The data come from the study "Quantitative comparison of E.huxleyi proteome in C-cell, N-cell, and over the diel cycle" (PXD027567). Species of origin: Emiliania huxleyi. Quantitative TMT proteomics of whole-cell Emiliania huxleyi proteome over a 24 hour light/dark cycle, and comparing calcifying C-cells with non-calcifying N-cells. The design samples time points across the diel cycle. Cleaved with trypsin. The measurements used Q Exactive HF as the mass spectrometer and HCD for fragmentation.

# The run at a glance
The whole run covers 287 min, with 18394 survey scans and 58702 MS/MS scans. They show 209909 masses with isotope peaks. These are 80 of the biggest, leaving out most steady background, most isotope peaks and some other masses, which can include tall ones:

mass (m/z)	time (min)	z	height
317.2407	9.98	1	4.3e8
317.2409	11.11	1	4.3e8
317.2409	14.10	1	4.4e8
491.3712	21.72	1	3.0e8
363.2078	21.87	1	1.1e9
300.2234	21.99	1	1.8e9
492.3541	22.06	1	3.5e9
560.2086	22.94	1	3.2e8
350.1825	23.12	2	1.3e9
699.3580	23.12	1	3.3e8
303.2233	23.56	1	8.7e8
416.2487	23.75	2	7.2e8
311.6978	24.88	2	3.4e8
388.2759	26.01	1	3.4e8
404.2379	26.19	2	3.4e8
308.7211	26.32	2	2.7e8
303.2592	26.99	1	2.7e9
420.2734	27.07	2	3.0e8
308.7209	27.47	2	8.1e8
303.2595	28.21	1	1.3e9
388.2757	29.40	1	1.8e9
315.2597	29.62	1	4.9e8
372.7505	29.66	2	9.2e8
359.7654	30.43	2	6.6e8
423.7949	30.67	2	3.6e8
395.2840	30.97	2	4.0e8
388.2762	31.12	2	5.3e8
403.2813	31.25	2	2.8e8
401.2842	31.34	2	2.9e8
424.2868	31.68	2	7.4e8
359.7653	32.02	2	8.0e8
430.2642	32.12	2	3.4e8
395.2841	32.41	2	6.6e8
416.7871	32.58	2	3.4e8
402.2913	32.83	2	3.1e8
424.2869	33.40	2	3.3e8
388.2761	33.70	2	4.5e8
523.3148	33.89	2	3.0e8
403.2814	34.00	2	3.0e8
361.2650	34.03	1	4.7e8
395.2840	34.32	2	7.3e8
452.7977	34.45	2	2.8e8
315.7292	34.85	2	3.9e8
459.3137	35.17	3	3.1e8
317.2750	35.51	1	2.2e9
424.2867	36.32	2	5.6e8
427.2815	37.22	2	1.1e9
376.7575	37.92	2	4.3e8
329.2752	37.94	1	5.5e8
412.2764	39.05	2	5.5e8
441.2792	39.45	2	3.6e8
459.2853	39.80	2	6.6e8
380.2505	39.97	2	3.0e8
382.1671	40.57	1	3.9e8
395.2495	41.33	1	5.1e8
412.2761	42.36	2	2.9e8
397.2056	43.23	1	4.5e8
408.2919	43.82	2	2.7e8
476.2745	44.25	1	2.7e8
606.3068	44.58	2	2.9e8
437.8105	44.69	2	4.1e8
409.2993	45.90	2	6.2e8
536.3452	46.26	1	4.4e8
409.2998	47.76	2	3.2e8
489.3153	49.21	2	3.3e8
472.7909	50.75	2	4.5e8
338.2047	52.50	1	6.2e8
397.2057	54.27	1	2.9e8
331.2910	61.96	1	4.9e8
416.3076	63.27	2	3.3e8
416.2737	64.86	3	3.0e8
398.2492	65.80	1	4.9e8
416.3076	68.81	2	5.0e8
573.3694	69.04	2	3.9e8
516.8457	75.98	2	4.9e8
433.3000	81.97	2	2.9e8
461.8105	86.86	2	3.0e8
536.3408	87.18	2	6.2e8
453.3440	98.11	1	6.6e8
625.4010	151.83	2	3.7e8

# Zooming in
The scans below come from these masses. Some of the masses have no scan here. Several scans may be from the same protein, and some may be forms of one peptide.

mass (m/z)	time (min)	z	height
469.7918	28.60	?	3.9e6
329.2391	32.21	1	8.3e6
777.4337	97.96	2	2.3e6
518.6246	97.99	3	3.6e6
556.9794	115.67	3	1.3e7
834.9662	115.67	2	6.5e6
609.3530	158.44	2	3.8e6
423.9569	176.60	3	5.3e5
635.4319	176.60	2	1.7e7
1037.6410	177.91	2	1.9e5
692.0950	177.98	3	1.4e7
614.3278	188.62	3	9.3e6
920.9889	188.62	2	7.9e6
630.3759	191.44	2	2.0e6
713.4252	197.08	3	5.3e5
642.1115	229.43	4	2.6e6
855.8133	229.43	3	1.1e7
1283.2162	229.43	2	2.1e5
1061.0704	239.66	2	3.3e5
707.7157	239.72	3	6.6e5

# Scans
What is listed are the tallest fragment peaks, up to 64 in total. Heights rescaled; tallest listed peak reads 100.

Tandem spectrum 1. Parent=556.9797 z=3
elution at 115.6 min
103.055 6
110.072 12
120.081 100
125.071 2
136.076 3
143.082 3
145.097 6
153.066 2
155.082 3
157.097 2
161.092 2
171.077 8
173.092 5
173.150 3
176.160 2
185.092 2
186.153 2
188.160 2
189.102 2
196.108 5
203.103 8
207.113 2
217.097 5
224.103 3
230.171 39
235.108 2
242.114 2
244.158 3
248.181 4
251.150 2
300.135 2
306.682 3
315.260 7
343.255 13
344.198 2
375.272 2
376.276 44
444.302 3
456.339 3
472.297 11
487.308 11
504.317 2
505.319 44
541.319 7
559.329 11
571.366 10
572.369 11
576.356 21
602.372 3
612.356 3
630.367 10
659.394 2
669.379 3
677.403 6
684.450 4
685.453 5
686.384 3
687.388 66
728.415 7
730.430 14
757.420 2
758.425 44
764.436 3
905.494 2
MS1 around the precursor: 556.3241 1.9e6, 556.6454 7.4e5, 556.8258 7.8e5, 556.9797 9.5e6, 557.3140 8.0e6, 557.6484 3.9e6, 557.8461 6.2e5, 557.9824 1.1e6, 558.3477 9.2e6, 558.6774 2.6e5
Fragment assignments:
* 120.08 = F immonium
* 145.10 = int. TA-CO
* 155.08 = int. TA-H2O
* 173.09 = int. TA
* 207.11 = int. FS-CO
* 217.10 = int. FS-H2O
* 230.17 = intact tag
* 235.11 = int. FS
* 244.16 = y2-H2O^2
* 315.26 = a1
* 343.26 = b1
* 376.28 = y1
* 444.30 = a2
* 472.30 = b2
* 487.31 = y2-H2O
* 505.32 = y2
* 541.32 = b3-H2O
* 559.33 = b3
* 576.36 = y3
* 602.37 = a4
* 612.36 = b4-H2O
* 630.37 = b4
* 659.39 = y4-H2O
* 669.38 = b5-H2O
* 677.40 = y4
* 687.39 = b5
* 730.43 = a6
* 758.43 = b6
* 764.44 = y5
* 905.49 = b7
Suggested sequence: [+229.1629]-LESAGAFSTAEK[+229.1629]
Probability: 99%

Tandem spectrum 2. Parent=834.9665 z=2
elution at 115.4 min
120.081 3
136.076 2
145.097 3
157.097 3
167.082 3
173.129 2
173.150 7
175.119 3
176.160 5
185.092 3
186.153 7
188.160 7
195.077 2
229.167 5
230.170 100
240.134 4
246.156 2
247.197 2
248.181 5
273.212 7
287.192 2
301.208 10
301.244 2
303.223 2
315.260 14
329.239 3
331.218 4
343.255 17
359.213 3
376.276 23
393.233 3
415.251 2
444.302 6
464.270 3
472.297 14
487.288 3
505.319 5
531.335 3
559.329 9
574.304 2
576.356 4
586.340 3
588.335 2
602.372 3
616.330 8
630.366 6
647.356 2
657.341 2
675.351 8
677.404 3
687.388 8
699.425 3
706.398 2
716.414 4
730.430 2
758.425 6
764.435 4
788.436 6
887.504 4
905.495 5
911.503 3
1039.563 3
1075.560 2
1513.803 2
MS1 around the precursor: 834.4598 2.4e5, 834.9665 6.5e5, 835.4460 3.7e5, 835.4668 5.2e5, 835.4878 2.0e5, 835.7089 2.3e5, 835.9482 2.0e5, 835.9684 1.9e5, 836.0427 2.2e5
Same neutral mass as scan 1, in a different charge state and at about the same time. The peaks in common include that scan's b5, b6, b7, y1, y2, y3, y4 and y5.
Fragment assignments:
* 120.08 = F immonium
* 230.17 = intact tag
* 315.26 = a1
* 343.26 = b1
* 376.28 = y1
* 444.30 = a2
* 472.30 = b2
* 505.32 = y2
* 531.34 = a3
* 559.33 = b3
* 576.36 = y3
* 602.37 = a4
* 630.37 = b4
* 677.40 = y4
* 687.39 = b5
* 730.43 = a6
* 758.43 = b6
* 764.44 = y5
* 905.50 = b7
* 911.50 = y6
* 1039.56 = y8
* 1075.56 = b9-H2O
Suggested sequence: [+229.1629]-LESAGAFSTAEK[+229.1629]
Probability: 99%

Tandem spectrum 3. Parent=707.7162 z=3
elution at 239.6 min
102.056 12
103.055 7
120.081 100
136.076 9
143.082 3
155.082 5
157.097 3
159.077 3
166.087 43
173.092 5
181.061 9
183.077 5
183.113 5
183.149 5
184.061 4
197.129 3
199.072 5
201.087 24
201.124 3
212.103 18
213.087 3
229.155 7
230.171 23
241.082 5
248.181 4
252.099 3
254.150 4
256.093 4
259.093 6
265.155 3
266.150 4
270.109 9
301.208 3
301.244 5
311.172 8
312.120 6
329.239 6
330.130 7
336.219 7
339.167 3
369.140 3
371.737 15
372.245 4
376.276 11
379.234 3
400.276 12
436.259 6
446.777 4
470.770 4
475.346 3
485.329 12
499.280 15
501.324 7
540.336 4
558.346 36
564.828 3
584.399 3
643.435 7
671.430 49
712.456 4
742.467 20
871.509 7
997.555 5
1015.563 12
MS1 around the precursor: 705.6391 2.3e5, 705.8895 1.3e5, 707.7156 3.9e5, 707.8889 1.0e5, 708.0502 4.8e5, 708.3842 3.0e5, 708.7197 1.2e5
Fragment assignments:
* 102.06 = E immonium
* 120.08 = F immonium
* 143.08 = int. AA
* 155.08 = int. AT-H2O
* 157.10 = int. GV
* 159.08 = int. TG
* 166.09 = y1
* 173.09 = int. AT
* 183.08 = int. AE-H2O
* 183.11 = int. LS-H2O
* 201.09 = int. AE
* 201.12 = int. LS
* 230.17 = intact tag
* 241.08 = int. EE-H2O
* 259.09 = int. EE
* 265.16 = y2
* 301.24 = a1
* 312.12 = int. AEE-H2O
* 329.24 = b1
* 330.13 = int. AEE
* 400.28 = b2
* 501.32 = b3
* 540.34 = b4-H2O
* 558.35 = b4
* 643.44 = a5
* 671.43 = b5
* 742.47 = b6
* 871.51 = b7
* 997.56 = b9-H2O
* 1015.56 = b9
Suggested sequence: [+229.1629]-VATGLAESGLLSAAEEAGVF
Probability: 99%

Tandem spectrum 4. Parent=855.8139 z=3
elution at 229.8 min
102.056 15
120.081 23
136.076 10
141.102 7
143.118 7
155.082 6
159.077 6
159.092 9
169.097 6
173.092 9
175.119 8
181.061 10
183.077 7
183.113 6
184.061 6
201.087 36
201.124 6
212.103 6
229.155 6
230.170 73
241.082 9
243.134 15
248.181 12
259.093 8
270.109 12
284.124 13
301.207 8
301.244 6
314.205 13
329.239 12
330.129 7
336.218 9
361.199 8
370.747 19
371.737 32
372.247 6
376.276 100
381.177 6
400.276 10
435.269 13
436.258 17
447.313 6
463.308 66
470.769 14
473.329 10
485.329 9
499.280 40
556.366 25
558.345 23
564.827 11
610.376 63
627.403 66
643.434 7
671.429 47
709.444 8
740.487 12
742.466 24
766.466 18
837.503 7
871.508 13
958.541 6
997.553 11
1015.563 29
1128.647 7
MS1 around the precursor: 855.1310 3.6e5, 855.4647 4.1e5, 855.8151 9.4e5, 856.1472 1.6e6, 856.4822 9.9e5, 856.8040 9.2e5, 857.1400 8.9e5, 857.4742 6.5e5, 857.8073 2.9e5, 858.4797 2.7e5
Against scan 3, this peptide measures about 444.29 Da heavier. The peaks in common include that scan's b1, b2, b4, b5, b6, b7 and b9. Shifted by that mass: that scan's y1 to 610.38 (y3 here), y2 to 709.44 (y4 here).
Fragment assignments:
* 102.06 = E immonium
* 120.08 = F immonium
* 155.08 = int. AT-H2O
* 159.08 = int. TG
* 173.09 = int. AT
* 183.08 = int. AE-H2O
* 183.11 = int. LS-H2O
* 201.09 = int. AE
* 201.12 = int. LS
* 230.17 = intact tag
* 241.08 = int. EE-H2O
* 259.09 = int. EE
* 301.24 = a1
* 314.21 = int. LLS
* 329.24 = b1
* 330.13 = int. AEE
* 376.28 = y1
* 400.28 = b2
* 463.31 = y2
* 473.33 = a3
* 558.35 = b4
* 610.38 = y3
* 643.43 = a5
* 671.43 = b5
* 709.44 = y4
* 742.47 = b6
* 766.47 = y5
* 837.50 = y6
* 871.51 = b7
* 958.54 = b8
* 997.55 = b9-H2O
* 1015.56 = b9
* 1128.65 = b10
Suggested sequence: [+229.1629]-VATGLAESGLLSAAEEAGVFSK[+229.1629]
Probability: 99%

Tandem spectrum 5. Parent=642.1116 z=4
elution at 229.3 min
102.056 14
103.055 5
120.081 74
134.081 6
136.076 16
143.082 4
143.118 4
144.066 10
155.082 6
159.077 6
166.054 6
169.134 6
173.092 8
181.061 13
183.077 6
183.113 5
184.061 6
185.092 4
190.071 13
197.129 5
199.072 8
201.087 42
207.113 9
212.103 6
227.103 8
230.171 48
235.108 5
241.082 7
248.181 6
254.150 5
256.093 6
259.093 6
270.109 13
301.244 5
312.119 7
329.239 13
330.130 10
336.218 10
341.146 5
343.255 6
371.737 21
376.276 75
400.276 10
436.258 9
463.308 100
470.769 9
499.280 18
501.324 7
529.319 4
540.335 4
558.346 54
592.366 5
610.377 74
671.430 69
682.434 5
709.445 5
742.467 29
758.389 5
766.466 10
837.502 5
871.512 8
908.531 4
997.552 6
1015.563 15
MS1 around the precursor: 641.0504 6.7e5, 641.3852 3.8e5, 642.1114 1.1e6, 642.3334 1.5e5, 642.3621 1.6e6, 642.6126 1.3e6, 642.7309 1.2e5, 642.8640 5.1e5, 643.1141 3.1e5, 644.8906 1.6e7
Same neutral mass as scan 4, in a different charge state and at about the same time. Shared peaks include that scan's b7, b9, y1, y2, y3, y4, y5 and y6.
Fragment assignments:
* 102.06 = E immonium
* 120.08 = F immonium
* 143.08 = int. AA
* 155.08 = int. AT-H2O
* 159.08 = int. TG
* 173.09 = int. AT
* 183.08 = int. AE-H2O
* 201.09 = int. AE
* 207.11 = int. FS-CO
* 230.17 = intact tag
* 235.11 = int. FS
* 241.08 = int. EE-H2O
* 259.09 = int. EE
* 301.24 = a1
* 312.12 = int. AEE-H2O
* 329.24 = b1
* 330.13 = int. AEE
* 376.28 = y1
* 400.28 = b2
* 463.31 = y2
* 501.32 = b3
* 540.34 = b4-H2O
* 558.35 = b4
* 592.37 = y3-H2O
* 610.38 = y3
* 671.43 = b5
* 709.45 = y4
* 742.47 = b6
* 766.47 = y5
* 837.50 = y6
* 871.51 = b7
* 997.55 = b9-H2O
* 1015.56 = b9
Suggested sequence: [+229.1629]-VATGLAESGLLSAAEEAGVFSK[+229.1629]
Probability: 99%

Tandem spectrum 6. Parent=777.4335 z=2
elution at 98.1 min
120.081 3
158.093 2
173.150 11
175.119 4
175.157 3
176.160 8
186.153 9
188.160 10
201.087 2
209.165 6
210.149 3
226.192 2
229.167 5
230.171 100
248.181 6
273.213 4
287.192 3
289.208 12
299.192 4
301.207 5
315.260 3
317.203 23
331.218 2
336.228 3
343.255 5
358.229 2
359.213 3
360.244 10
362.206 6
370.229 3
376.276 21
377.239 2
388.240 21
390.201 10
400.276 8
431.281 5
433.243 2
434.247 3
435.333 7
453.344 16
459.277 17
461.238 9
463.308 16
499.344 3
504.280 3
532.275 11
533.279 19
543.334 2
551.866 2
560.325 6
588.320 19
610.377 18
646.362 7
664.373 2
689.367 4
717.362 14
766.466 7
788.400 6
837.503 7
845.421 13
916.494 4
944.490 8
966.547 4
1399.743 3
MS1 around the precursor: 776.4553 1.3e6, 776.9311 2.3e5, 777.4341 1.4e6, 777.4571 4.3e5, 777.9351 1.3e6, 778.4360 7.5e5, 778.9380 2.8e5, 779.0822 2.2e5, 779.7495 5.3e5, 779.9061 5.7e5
Relative to scan 5, this peptide measures about 1011.56 Da lighter. Shared peaks include scan 5's y1, y2, y3, y5 and y6.
Fragment assignments:
* 120.08 = F immonium
* 201.09 = int. AE
* 230.17 = intact tag
* 289.21 = a1
* 317.20 = b1
* 360.24 = a2
* 370.23 = b2-H2O
* 376.28 = y1
* 388.24 = b2
* 431.28 = a3
* 459.28 = b3
* 463.31 = y2
* 560.33 = a4
* 588.32 = b4
* 610.38 = y3
* 689.37 = a5
* 717.36 = b5
* 766.47 = y5
* 788.40 = b6
* 837.50 = y6
* 845.42 = b7
* 916.49 = a8
* 944.49 = b8
* 966.55 = y7
Suggested sequence: [+229.1629]-SAAEEAGVFSK[+229.1629]
Probability: 99%

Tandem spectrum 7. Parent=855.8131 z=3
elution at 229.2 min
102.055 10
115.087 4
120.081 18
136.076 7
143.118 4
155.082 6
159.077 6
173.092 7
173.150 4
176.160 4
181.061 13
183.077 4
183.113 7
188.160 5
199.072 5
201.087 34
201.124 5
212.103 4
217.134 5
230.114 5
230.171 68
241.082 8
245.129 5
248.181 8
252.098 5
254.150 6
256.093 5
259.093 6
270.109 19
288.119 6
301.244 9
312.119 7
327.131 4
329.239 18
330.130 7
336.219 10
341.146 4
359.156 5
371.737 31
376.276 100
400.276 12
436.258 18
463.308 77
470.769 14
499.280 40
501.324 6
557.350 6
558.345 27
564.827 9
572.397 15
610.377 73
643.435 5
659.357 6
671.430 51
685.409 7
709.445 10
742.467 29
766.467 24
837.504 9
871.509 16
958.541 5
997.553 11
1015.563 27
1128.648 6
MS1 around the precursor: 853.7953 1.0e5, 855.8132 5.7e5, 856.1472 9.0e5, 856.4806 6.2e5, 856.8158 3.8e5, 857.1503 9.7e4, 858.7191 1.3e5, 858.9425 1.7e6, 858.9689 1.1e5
Same neutral mass as scan 5, at another charge and at about the same time. Recurring here: that scan's b7, b9, y1, y2, y3, y4, y5 and y6.
Fragment assignments:
* 102.06 = E immonium
* 120.08 = F immonium
* 155.08 = int. AT-H2O
* 159.08 = int. TG
* 173.09 = int. AT
* 183.08 = int. AE-H2O
* 183.11 = int. LS-H2O
* 201.09 = int. AE
* 201.12 = int. LS
* 212.10 = int. ATG-H2O
* 230.11 = int. ATG
* 230.17 = intact tag
* 241.08 = int. EE-H2O
* 259.09 = int. EE
* 270.11 = int. AES-H2O
* 288.12 = int. AES
* 301.24 = a1
* 312.12 = int. AEE-H2O
* 329.24 = b1
* 330.13 = int. AEE
* 359.16 = int. SAAE
* 376.28 = y1
* 400.28 = b2
* 463.31 = y2
* 501.32 = b3
* 558.35 = b4
* 610.38 = y3
* 643.44 = a5
* 671.43 = b5
* 709.45 = y4
* 742.47 = b6
* 766.47 = y5
* 837.50 = y6
* 871.51 = b7
* 958.54 = b8
* 997.55 = b9-H2O
* 1015.56 = b9
* 1128.65 = b10
Suggested sequence: [+229.1629]-VATGLAESGLLSAAEEAGVFSK[+229.1629]
Probability: 99%

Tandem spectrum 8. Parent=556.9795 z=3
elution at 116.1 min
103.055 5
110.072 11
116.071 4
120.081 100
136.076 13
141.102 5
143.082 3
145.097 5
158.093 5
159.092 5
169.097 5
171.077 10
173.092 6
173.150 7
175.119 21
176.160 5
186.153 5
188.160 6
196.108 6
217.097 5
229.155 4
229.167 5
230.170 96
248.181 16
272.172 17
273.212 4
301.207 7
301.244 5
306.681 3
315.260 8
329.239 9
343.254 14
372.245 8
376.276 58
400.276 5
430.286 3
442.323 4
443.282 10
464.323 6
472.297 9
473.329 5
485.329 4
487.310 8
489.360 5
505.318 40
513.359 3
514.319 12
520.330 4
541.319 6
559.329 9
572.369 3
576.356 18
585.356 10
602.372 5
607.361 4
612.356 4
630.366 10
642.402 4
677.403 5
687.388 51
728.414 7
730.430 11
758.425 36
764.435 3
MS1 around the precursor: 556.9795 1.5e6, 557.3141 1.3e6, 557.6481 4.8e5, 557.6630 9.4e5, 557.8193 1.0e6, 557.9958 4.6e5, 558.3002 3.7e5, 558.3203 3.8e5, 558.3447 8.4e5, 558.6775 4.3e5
The same precursor as scan 1. Recurring here: that scan's b4, b5, b6, y1, y2, y3, y4 and y5.
Fragment assignments:
* 120.08 = F immonium
* 145.10 = int. TA-CO
* 173.09 = int. TA
* 230.17 = intact tag
* 315.26 = a1
* 343.25 = b1
* 376.28 = y1
* 472.30 = b2
* 487.31 = y2-H2O
* 505.32 = y2
* 541.32 = b3-H2O
* 559.33 = b3
* 576.36 = y3
* 602.37 = a4
* 612.36 = b4-H2O
* 630.37 = b4
* 677.40 = y4
* 687.39 = b5
* 730.43 = a6
* 758.43 = b6
* 764.44 = y5
Suggested sequence: [+229.1629]-LESAGAFSTAEK[+229.1629]
Probability: 99%

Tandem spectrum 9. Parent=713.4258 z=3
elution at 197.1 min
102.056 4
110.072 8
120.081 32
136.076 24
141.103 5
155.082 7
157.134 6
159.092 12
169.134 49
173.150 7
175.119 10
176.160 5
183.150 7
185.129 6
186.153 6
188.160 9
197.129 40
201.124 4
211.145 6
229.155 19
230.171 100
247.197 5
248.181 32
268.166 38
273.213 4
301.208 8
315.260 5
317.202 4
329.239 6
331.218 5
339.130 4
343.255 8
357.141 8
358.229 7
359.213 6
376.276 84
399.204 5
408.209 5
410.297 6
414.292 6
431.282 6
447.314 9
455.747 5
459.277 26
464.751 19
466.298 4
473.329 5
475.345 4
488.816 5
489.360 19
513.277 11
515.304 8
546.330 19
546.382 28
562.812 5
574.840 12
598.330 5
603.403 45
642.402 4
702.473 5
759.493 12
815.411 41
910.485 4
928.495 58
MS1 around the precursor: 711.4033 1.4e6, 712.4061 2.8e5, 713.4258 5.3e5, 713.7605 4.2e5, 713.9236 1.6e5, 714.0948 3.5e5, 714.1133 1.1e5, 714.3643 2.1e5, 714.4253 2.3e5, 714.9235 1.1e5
Fragment assignments: nothing assigned
Suggested sequence: no confident match

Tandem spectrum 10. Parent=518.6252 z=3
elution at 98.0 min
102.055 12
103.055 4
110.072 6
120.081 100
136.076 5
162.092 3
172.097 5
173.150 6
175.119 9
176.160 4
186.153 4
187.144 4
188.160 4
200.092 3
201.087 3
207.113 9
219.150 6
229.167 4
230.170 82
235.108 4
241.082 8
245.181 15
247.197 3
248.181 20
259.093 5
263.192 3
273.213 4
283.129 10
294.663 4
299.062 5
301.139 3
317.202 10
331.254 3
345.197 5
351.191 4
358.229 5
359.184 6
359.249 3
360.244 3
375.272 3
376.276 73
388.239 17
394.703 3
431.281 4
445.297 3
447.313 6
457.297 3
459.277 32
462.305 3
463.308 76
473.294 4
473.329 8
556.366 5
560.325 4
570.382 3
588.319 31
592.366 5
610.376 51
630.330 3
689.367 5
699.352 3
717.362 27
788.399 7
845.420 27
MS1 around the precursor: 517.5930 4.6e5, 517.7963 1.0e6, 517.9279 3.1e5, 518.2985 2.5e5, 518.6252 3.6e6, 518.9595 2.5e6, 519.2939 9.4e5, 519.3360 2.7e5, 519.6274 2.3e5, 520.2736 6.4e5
Same neutral mass as scan 6, in a different charge state and at about the same time. The peaks in common include that scan's b3, b4, b5, b6, b7, y1, y2 and y3.
Fragment assignments:
* 102.06 = E immonium
* 120.08 = F immonium
* 201.09 = int. AE
* 207.11 = int. FS-CO
* 230.17 = intact tag
* 235.11 = int. FS
* 241.08 = int. EE-H2O
* 259.09 = int. EE
* 317.20 = b1
* 359.25 = y1-NH3
* 360.24 = a2
* 376.28 = y1
* 388.24 = b2
* 431.28 = a3
* 445.30 = y2-H2O
* 459.28 = b3
* 463.31 = y2
* 560.33 = a4
* 588.32 = b4
* 592.37 = y3-H2O
* 610.38 = y3
* 689.37 = a5
* 699.35 = b5-H2O
* 717.36 = b5
* 788.40 = b6
* 845.42 = b7
Suggested sequence: [+229.1629]-SAAEEAGVFSK[+229.1629]
Probability: 99%

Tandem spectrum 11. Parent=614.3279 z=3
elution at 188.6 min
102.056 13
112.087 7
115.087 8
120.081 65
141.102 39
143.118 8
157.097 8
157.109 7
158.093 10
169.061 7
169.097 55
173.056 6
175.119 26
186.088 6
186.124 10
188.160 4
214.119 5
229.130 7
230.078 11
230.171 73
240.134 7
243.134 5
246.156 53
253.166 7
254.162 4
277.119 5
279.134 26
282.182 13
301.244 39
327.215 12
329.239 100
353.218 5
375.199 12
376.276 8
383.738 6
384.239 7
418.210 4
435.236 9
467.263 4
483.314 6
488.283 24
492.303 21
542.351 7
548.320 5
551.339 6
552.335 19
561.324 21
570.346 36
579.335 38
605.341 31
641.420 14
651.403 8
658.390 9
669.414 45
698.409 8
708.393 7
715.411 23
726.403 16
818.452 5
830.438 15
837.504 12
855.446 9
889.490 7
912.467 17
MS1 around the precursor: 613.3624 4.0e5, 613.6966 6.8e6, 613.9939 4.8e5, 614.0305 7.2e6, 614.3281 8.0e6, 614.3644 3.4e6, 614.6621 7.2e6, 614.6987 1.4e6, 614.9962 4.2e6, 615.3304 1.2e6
Fragment assignments:
* 102.06 = E immonium
* 112.09 = R-NH3 immonium
* 120.08 = F immonium
* 157.10 = int. GV
* 157.11 = y1-H2O
* 158.09 = y1-NH3
* 173.06 = int. DG
* 175.12 = y1
* 229.13 = y2-NH3
* 230.08 = int. DGG
* 230.17 = intact tag
* 243.13 = int. LE
* 246.16 = y2
* 277.12 = int. FE
* 301.24 = a1
* 329.24 = b1
* 375.20 = y3
* 488.28 = y4
* 492.30 = b2
* 551.34 = a3
* 561.32 = b3-H2O
* 579.34 = b3
* 658.39 = y6
* 698.41 = a4
* 708.39 = b4-H2O
* 715.41 = y7
* 726.40 = b4
* 830.44 = y8
* 855.45 = b5
* 912.47 = b6
Suggested sequence: [+229.1629]-VYSFEGVDGGLLEAR
Probability: 99%

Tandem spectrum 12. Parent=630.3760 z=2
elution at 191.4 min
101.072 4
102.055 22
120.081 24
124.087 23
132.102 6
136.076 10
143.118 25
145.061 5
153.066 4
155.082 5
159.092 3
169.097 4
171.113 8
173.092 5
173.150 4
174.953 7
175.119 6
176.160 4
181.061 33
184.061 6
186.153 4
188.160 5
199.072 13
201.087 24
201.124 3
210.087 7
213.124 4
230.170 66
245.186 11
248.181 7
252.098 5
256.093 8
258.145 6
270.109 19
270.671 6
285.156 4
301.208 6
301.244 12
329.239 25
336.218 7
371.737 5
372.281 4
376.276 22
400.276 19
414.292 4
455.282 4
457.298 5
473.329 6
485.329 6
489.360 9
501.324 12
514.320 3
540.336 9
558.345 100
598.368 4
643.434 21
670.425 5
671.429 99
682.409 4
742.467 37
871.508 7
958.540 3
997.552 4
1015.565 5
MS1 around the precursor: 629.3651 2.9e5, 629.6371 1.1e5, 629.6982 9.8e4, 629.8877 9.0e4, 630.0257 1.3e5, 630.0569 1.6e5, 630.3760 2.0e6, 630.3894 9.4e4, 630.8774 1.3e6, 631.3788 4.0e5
Against scan 3, this peptide measures about 861.39 Da lighter. Shared peaks include scan 3's b1, b2, b3, b4, b5, b6, b7 and b9.
Fragment assignments:
* 102.06 = E immonium
* 132.10 = y1
* 143.12 = int. GL-CO
* 145.06 = int. SG
* 155.08 = int. AT-H2O
* 171.11 = int. GL
* 173.09 = int. AT
* 201.09 = int. AE
* 230.17 = intact tag
* 245.19 = y2
* 258.15 = int. SGL
* 301.24 = a1
* 329.24 = b1
* 372.28 = a2
* 400.28 = b2
* 473.33 = a3
* 501.32 = b3
* 540.34 = b4-H2O
* 558.35 = b4
* 643.43 = a5
* 671.43 = b5
* 742.47 = b6
* 871.51 = b7
* 958.54 = b8
* 997.55 = b9-H2O
* 1015.57 = b9
Suggested sequence: [+229.1629]-VATGLAESGLL
Probability: 99%

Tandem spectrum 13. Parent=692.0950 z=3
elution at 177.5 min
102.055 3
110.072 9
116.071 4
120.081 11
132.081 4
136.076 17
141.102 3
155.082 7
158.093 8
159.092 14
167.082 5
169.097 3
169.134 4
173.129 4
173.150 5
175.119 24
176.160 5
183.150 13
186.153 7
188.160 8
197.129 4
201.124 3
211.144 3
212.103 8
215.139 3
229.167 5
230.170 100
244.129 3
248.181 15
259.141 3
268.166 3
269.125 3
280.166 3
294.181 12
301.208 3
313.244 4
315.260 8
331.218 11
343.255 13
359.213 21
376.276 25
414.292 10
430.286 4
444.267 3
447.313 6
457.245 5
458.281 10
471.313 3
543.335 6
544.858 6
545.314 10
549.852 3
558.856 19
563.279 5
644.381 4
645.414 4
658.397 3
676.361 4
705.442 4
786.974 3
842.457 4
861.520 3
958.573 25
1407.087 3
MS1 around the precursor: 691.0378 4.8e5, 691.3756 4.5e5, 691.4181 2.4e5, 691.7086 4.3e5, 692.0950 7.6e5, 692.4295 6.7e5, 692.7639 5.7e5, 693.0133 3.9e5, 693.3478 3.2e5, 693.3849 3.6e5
Fragment assignments:
* 102.06 = E immonium
* 136.08 = Y immonium
* 158.09 = y1-NH3
* 175.12 = y1
* 230.17 = intact tag
* 259.14 = y2-NH3
* 294.18 = int. PPV
* 331.22 = a1
* 359.21 = b1
* 430.29 = a2
* 457.25 = int. PPVY
* 458.28 = b2
* 545.31 = b3
* 549.85 = b6-H2O^2
* 558.86 = b6^2
* 658.40 = b4
* 705.44 = b9^2
* 786.97 = b10^2
* 861.52 = y7
* 958.57 = y8
Suggested sequence: [+229.1629]-EVSITK[+229.1629]PPVYLLTR
Probability: 99%

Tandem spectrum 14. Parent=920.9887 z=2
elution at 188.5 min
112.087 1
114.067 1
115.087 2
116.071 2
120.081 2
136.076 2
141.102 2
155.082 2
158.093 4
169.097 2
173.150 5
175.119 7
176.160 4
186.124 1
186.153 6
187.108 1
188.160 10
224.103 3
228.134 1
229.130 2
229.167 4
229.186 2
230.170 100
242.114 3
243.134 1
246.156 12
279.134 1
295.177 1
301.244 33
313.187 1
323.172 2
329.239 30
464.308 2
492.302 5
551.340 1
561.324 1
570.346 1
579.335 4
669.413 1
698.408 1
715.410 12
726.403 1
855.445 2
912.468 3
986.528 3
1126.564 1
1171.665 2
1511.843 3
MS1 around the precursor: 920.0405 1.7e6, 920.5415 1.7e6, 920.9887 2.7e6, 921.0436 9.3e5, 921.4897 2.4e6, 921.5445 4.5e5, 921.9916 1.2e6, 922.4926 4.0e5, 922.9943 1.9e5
The same neutral mass as scan 11, at another charge and at about the same time. The peaks in common include that scan's b2, b3, b4, b5, b6, y1, y2 and y7.
Fragment assignments:
* 112.09 = R-NH3 immonium
* 120.08 = F immonium
* 136.08 = Y immonium
* 158.09 = y1-NH3
* 175.12 = y1
* 228.13 = int. GGL
* 229.13 = y2-NH3
* 230.17 = intact tag
* 243.13 = int. LE
* 246.16 = y2
* 301.24 = a1
* 329.24 = b1
* 464.31 = a2
* 492.30 = b2
* 551.34 = a3
* 561.32 = b3-H2O
* 579.34 = b3
* 698.41 = a4
* 715.41 = y7
* 726.40 = b4
* 855.45 = b5
* 912.47 = b6
* 986.53 = y10
* 1126.56 = b8
Suggested sequence: [+229.1629]-VYSFEGVDGGLLEAR
Probability: 99%

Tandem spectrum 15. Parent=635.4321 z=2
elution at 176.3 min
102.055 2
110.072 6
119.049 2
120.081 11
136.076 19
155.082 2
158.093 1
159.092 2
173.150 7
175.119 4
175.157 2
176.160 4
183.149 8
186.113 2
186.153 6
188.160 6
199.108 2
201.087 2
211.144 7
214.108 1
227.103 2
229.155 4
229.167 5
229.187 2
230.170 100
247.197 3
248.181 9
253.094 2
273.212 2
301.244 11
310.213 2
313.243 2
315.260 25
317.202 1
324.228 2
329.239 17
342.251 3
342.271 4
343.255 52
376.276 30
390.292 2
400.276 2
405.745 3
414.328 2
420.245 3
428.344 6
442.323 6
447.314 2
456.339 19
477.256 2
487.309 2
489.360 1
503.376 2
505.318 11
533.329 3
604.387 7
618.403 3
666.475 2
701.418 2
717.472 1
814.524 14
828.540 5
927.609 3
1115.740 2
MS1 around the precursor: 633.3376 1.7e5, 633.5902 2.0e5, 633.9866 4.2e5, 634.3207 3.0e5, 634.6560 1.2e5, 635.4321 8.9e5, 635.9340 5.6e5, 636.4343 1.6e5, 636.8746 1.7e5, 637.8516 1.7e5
Fragment assignments:
* 102.06 = E immonium
* 230.17 = intact tag
* 310.21 = int. PLV
* 315.26 = a1
* 324.23 = int. LPL
* 343.26 = b1
* 376.28 = y1
* 428.34 = a2
* 456.34 = b2
* 487.31 = y2-H2O
* 505.32 = y2
* 604.39 = y3
* 666.48 = b4
* 717.47 = y4
* 814.52 = y5
* 927.61 = y6
Suggested sequence: [+229.1629]-LLPLVEK[+229.1629]
Probability: 99%

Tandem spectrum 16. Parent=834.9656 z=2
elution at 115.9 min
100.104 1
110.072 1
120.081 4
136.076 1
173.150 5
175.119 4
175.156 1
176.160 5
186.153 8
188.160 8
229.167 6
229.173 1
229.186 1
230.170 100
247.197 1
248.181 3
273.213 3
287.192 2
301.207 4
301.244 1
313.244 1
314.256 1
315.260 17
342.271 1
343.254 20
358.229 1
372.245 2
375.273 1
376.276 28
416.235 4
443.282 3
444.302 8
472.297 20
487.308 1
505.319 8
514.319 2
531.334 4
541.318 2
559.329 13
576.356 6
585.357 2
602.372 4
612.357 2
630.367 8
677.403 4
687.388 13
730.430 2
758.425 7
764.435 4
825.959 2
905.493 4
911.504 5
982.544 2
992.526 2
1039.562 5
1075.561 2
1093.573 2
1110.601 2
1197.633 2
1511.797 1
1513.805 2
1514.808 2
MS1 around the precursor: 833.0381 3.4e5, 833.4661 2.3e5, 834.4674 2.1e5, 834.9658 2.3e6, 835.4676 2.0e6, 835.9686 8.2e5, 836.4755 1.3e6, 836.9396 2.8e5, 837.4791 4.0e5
Same neutral mass as scan 8, in a different charge state and at about the same time. Shared peaks include scan 8's b4, b5, b6, y1, y2, y3, y4 and y5.
Fragment assignments:
* 120.08 = F immonium
* 230.17 = intact tag
* 315.26 = a1
* 343.25 = b1
* 376.28 = y1
* 444.30 = a2
* 472.30 = b2
* 487.31 = y2-H2O
* 505.32 = y2
* 531.33 = a3
* 541.32 = b3-H2O
* 559.33 = b3
* 576.36 = y3
* 602.37 = a4
* 612.36 = b4-H2O
* 630.37 = b4
* 677.40 = y4
* 687.39 = b5
* 730.43 = a6
* 758.43 = b6
* 764.44 = y5
* 825.96 = precursor-H2O^2
* 905.49 = b7
* 911.50 = y6
* 982.54 = y7
* 992.53 = b8
* 1039.56 = y8
* 1075.56 = b9-H2O
* 1093.57 = b9
* 1110.60 = y9
* 1197.63 = y10
Suggested sequence: [+229.1629]-LESAGAFSTAEK[+229.1629]
Probability: 99%

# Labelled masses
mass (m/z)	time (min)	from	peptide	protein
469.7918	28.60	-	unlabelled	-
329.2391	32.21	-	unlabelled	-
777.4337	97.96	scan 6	[+229.1629]-SAAEEAGVFSK[+229.1629]	Uncharacterized protein (A0A6V2SRE5)
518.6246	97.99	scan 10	[+229.1629]-SAAEEAGVFSK[+229.1629]	Uncharacterized protein (A0A6V2SRE5)
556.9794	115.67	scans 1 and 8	[+229.1629]-LESAGAFSTAEK[+229.1629]	Uncharacterized protein (A0A6V2SRE5)
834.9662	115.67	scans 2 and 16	[+229.1629]-LESAGAFSTAEK[+229.1629]	Uncharacterized protein (A0A6V2SRE5)
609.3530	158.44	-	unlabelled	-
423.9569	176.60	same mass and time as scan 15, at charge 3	[+229.1629]-LLPLVEK[+229.1629]	Uncharacterized protein (A0A6V2SRE5)
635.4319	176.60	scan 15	[+229.1629]-LLPLVEK[+229.1629]	Uncharacterized protein (A0A6V2SRE5)
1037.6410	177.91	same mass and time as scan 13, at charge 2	[+229.1629]-EVSITK[+229.1629]PPVYLLTR	Uncharacterized protein (A0A6V2SRE5)
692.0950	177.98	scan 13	[+229.1629]-EVSITK[+229.1629]PPVYLLTR	Uncharacterized protein (A0A6V2SRE5)
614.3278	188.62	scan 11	[+229.1629]-VYSFEGVDGGLLEAR	Uncharacterized protein (A0A6V2SRE5)
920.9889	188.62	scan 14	[+229.1629]-VYSFEGVDGGLLEAR	Uncharacterized protein (A0A6V2SRE5)
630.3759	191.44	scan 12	[+229.1629]-VATGLAESGLL	Uncharacterized protein (A0A6V2SRE5)
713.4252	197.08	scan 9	unlabelled	-
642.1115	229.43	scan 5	[+229.1629]-VATGLAESGLLSAAEEAGVFSK[+229.1629]	Uncharacterized protein (A0A6V2SRE5)
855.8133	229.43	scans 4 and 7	[+229.1629]-VATGLAESGLLSAAEEAGVFSK[+229.1629]	Uncharacterized protein (A0A6V2SRE5)
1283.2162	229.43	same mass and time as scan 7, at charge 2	[+229.1629]-VATGLAESGLLSAAEEAGVFSK[+229.1629]	Uncharacterized protein (A0A6V2SRE5)
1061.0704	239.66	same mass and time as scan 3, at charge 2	[+229.1629]-VATGLAESGLLSAAEEAGVF	Uncharacterized protein (A0A6V2SRE5)
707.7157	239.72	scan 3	[+229.1629]-VATGLAESGLLSAAEEAGVF	Uncharacterized protein (A0A6V2SRE5)

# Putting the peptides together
- Scans 1, 2, 3, 4, 5, 6, 7, 8, 10, 11, 12, 13, 14, 15 and 16: 8 peptides of Uncharacterized protein (EHUX00137_LOCUS25557, A0A6V2SRE5). These scans cover residues 52-80 and 86-126 of its 211 residues.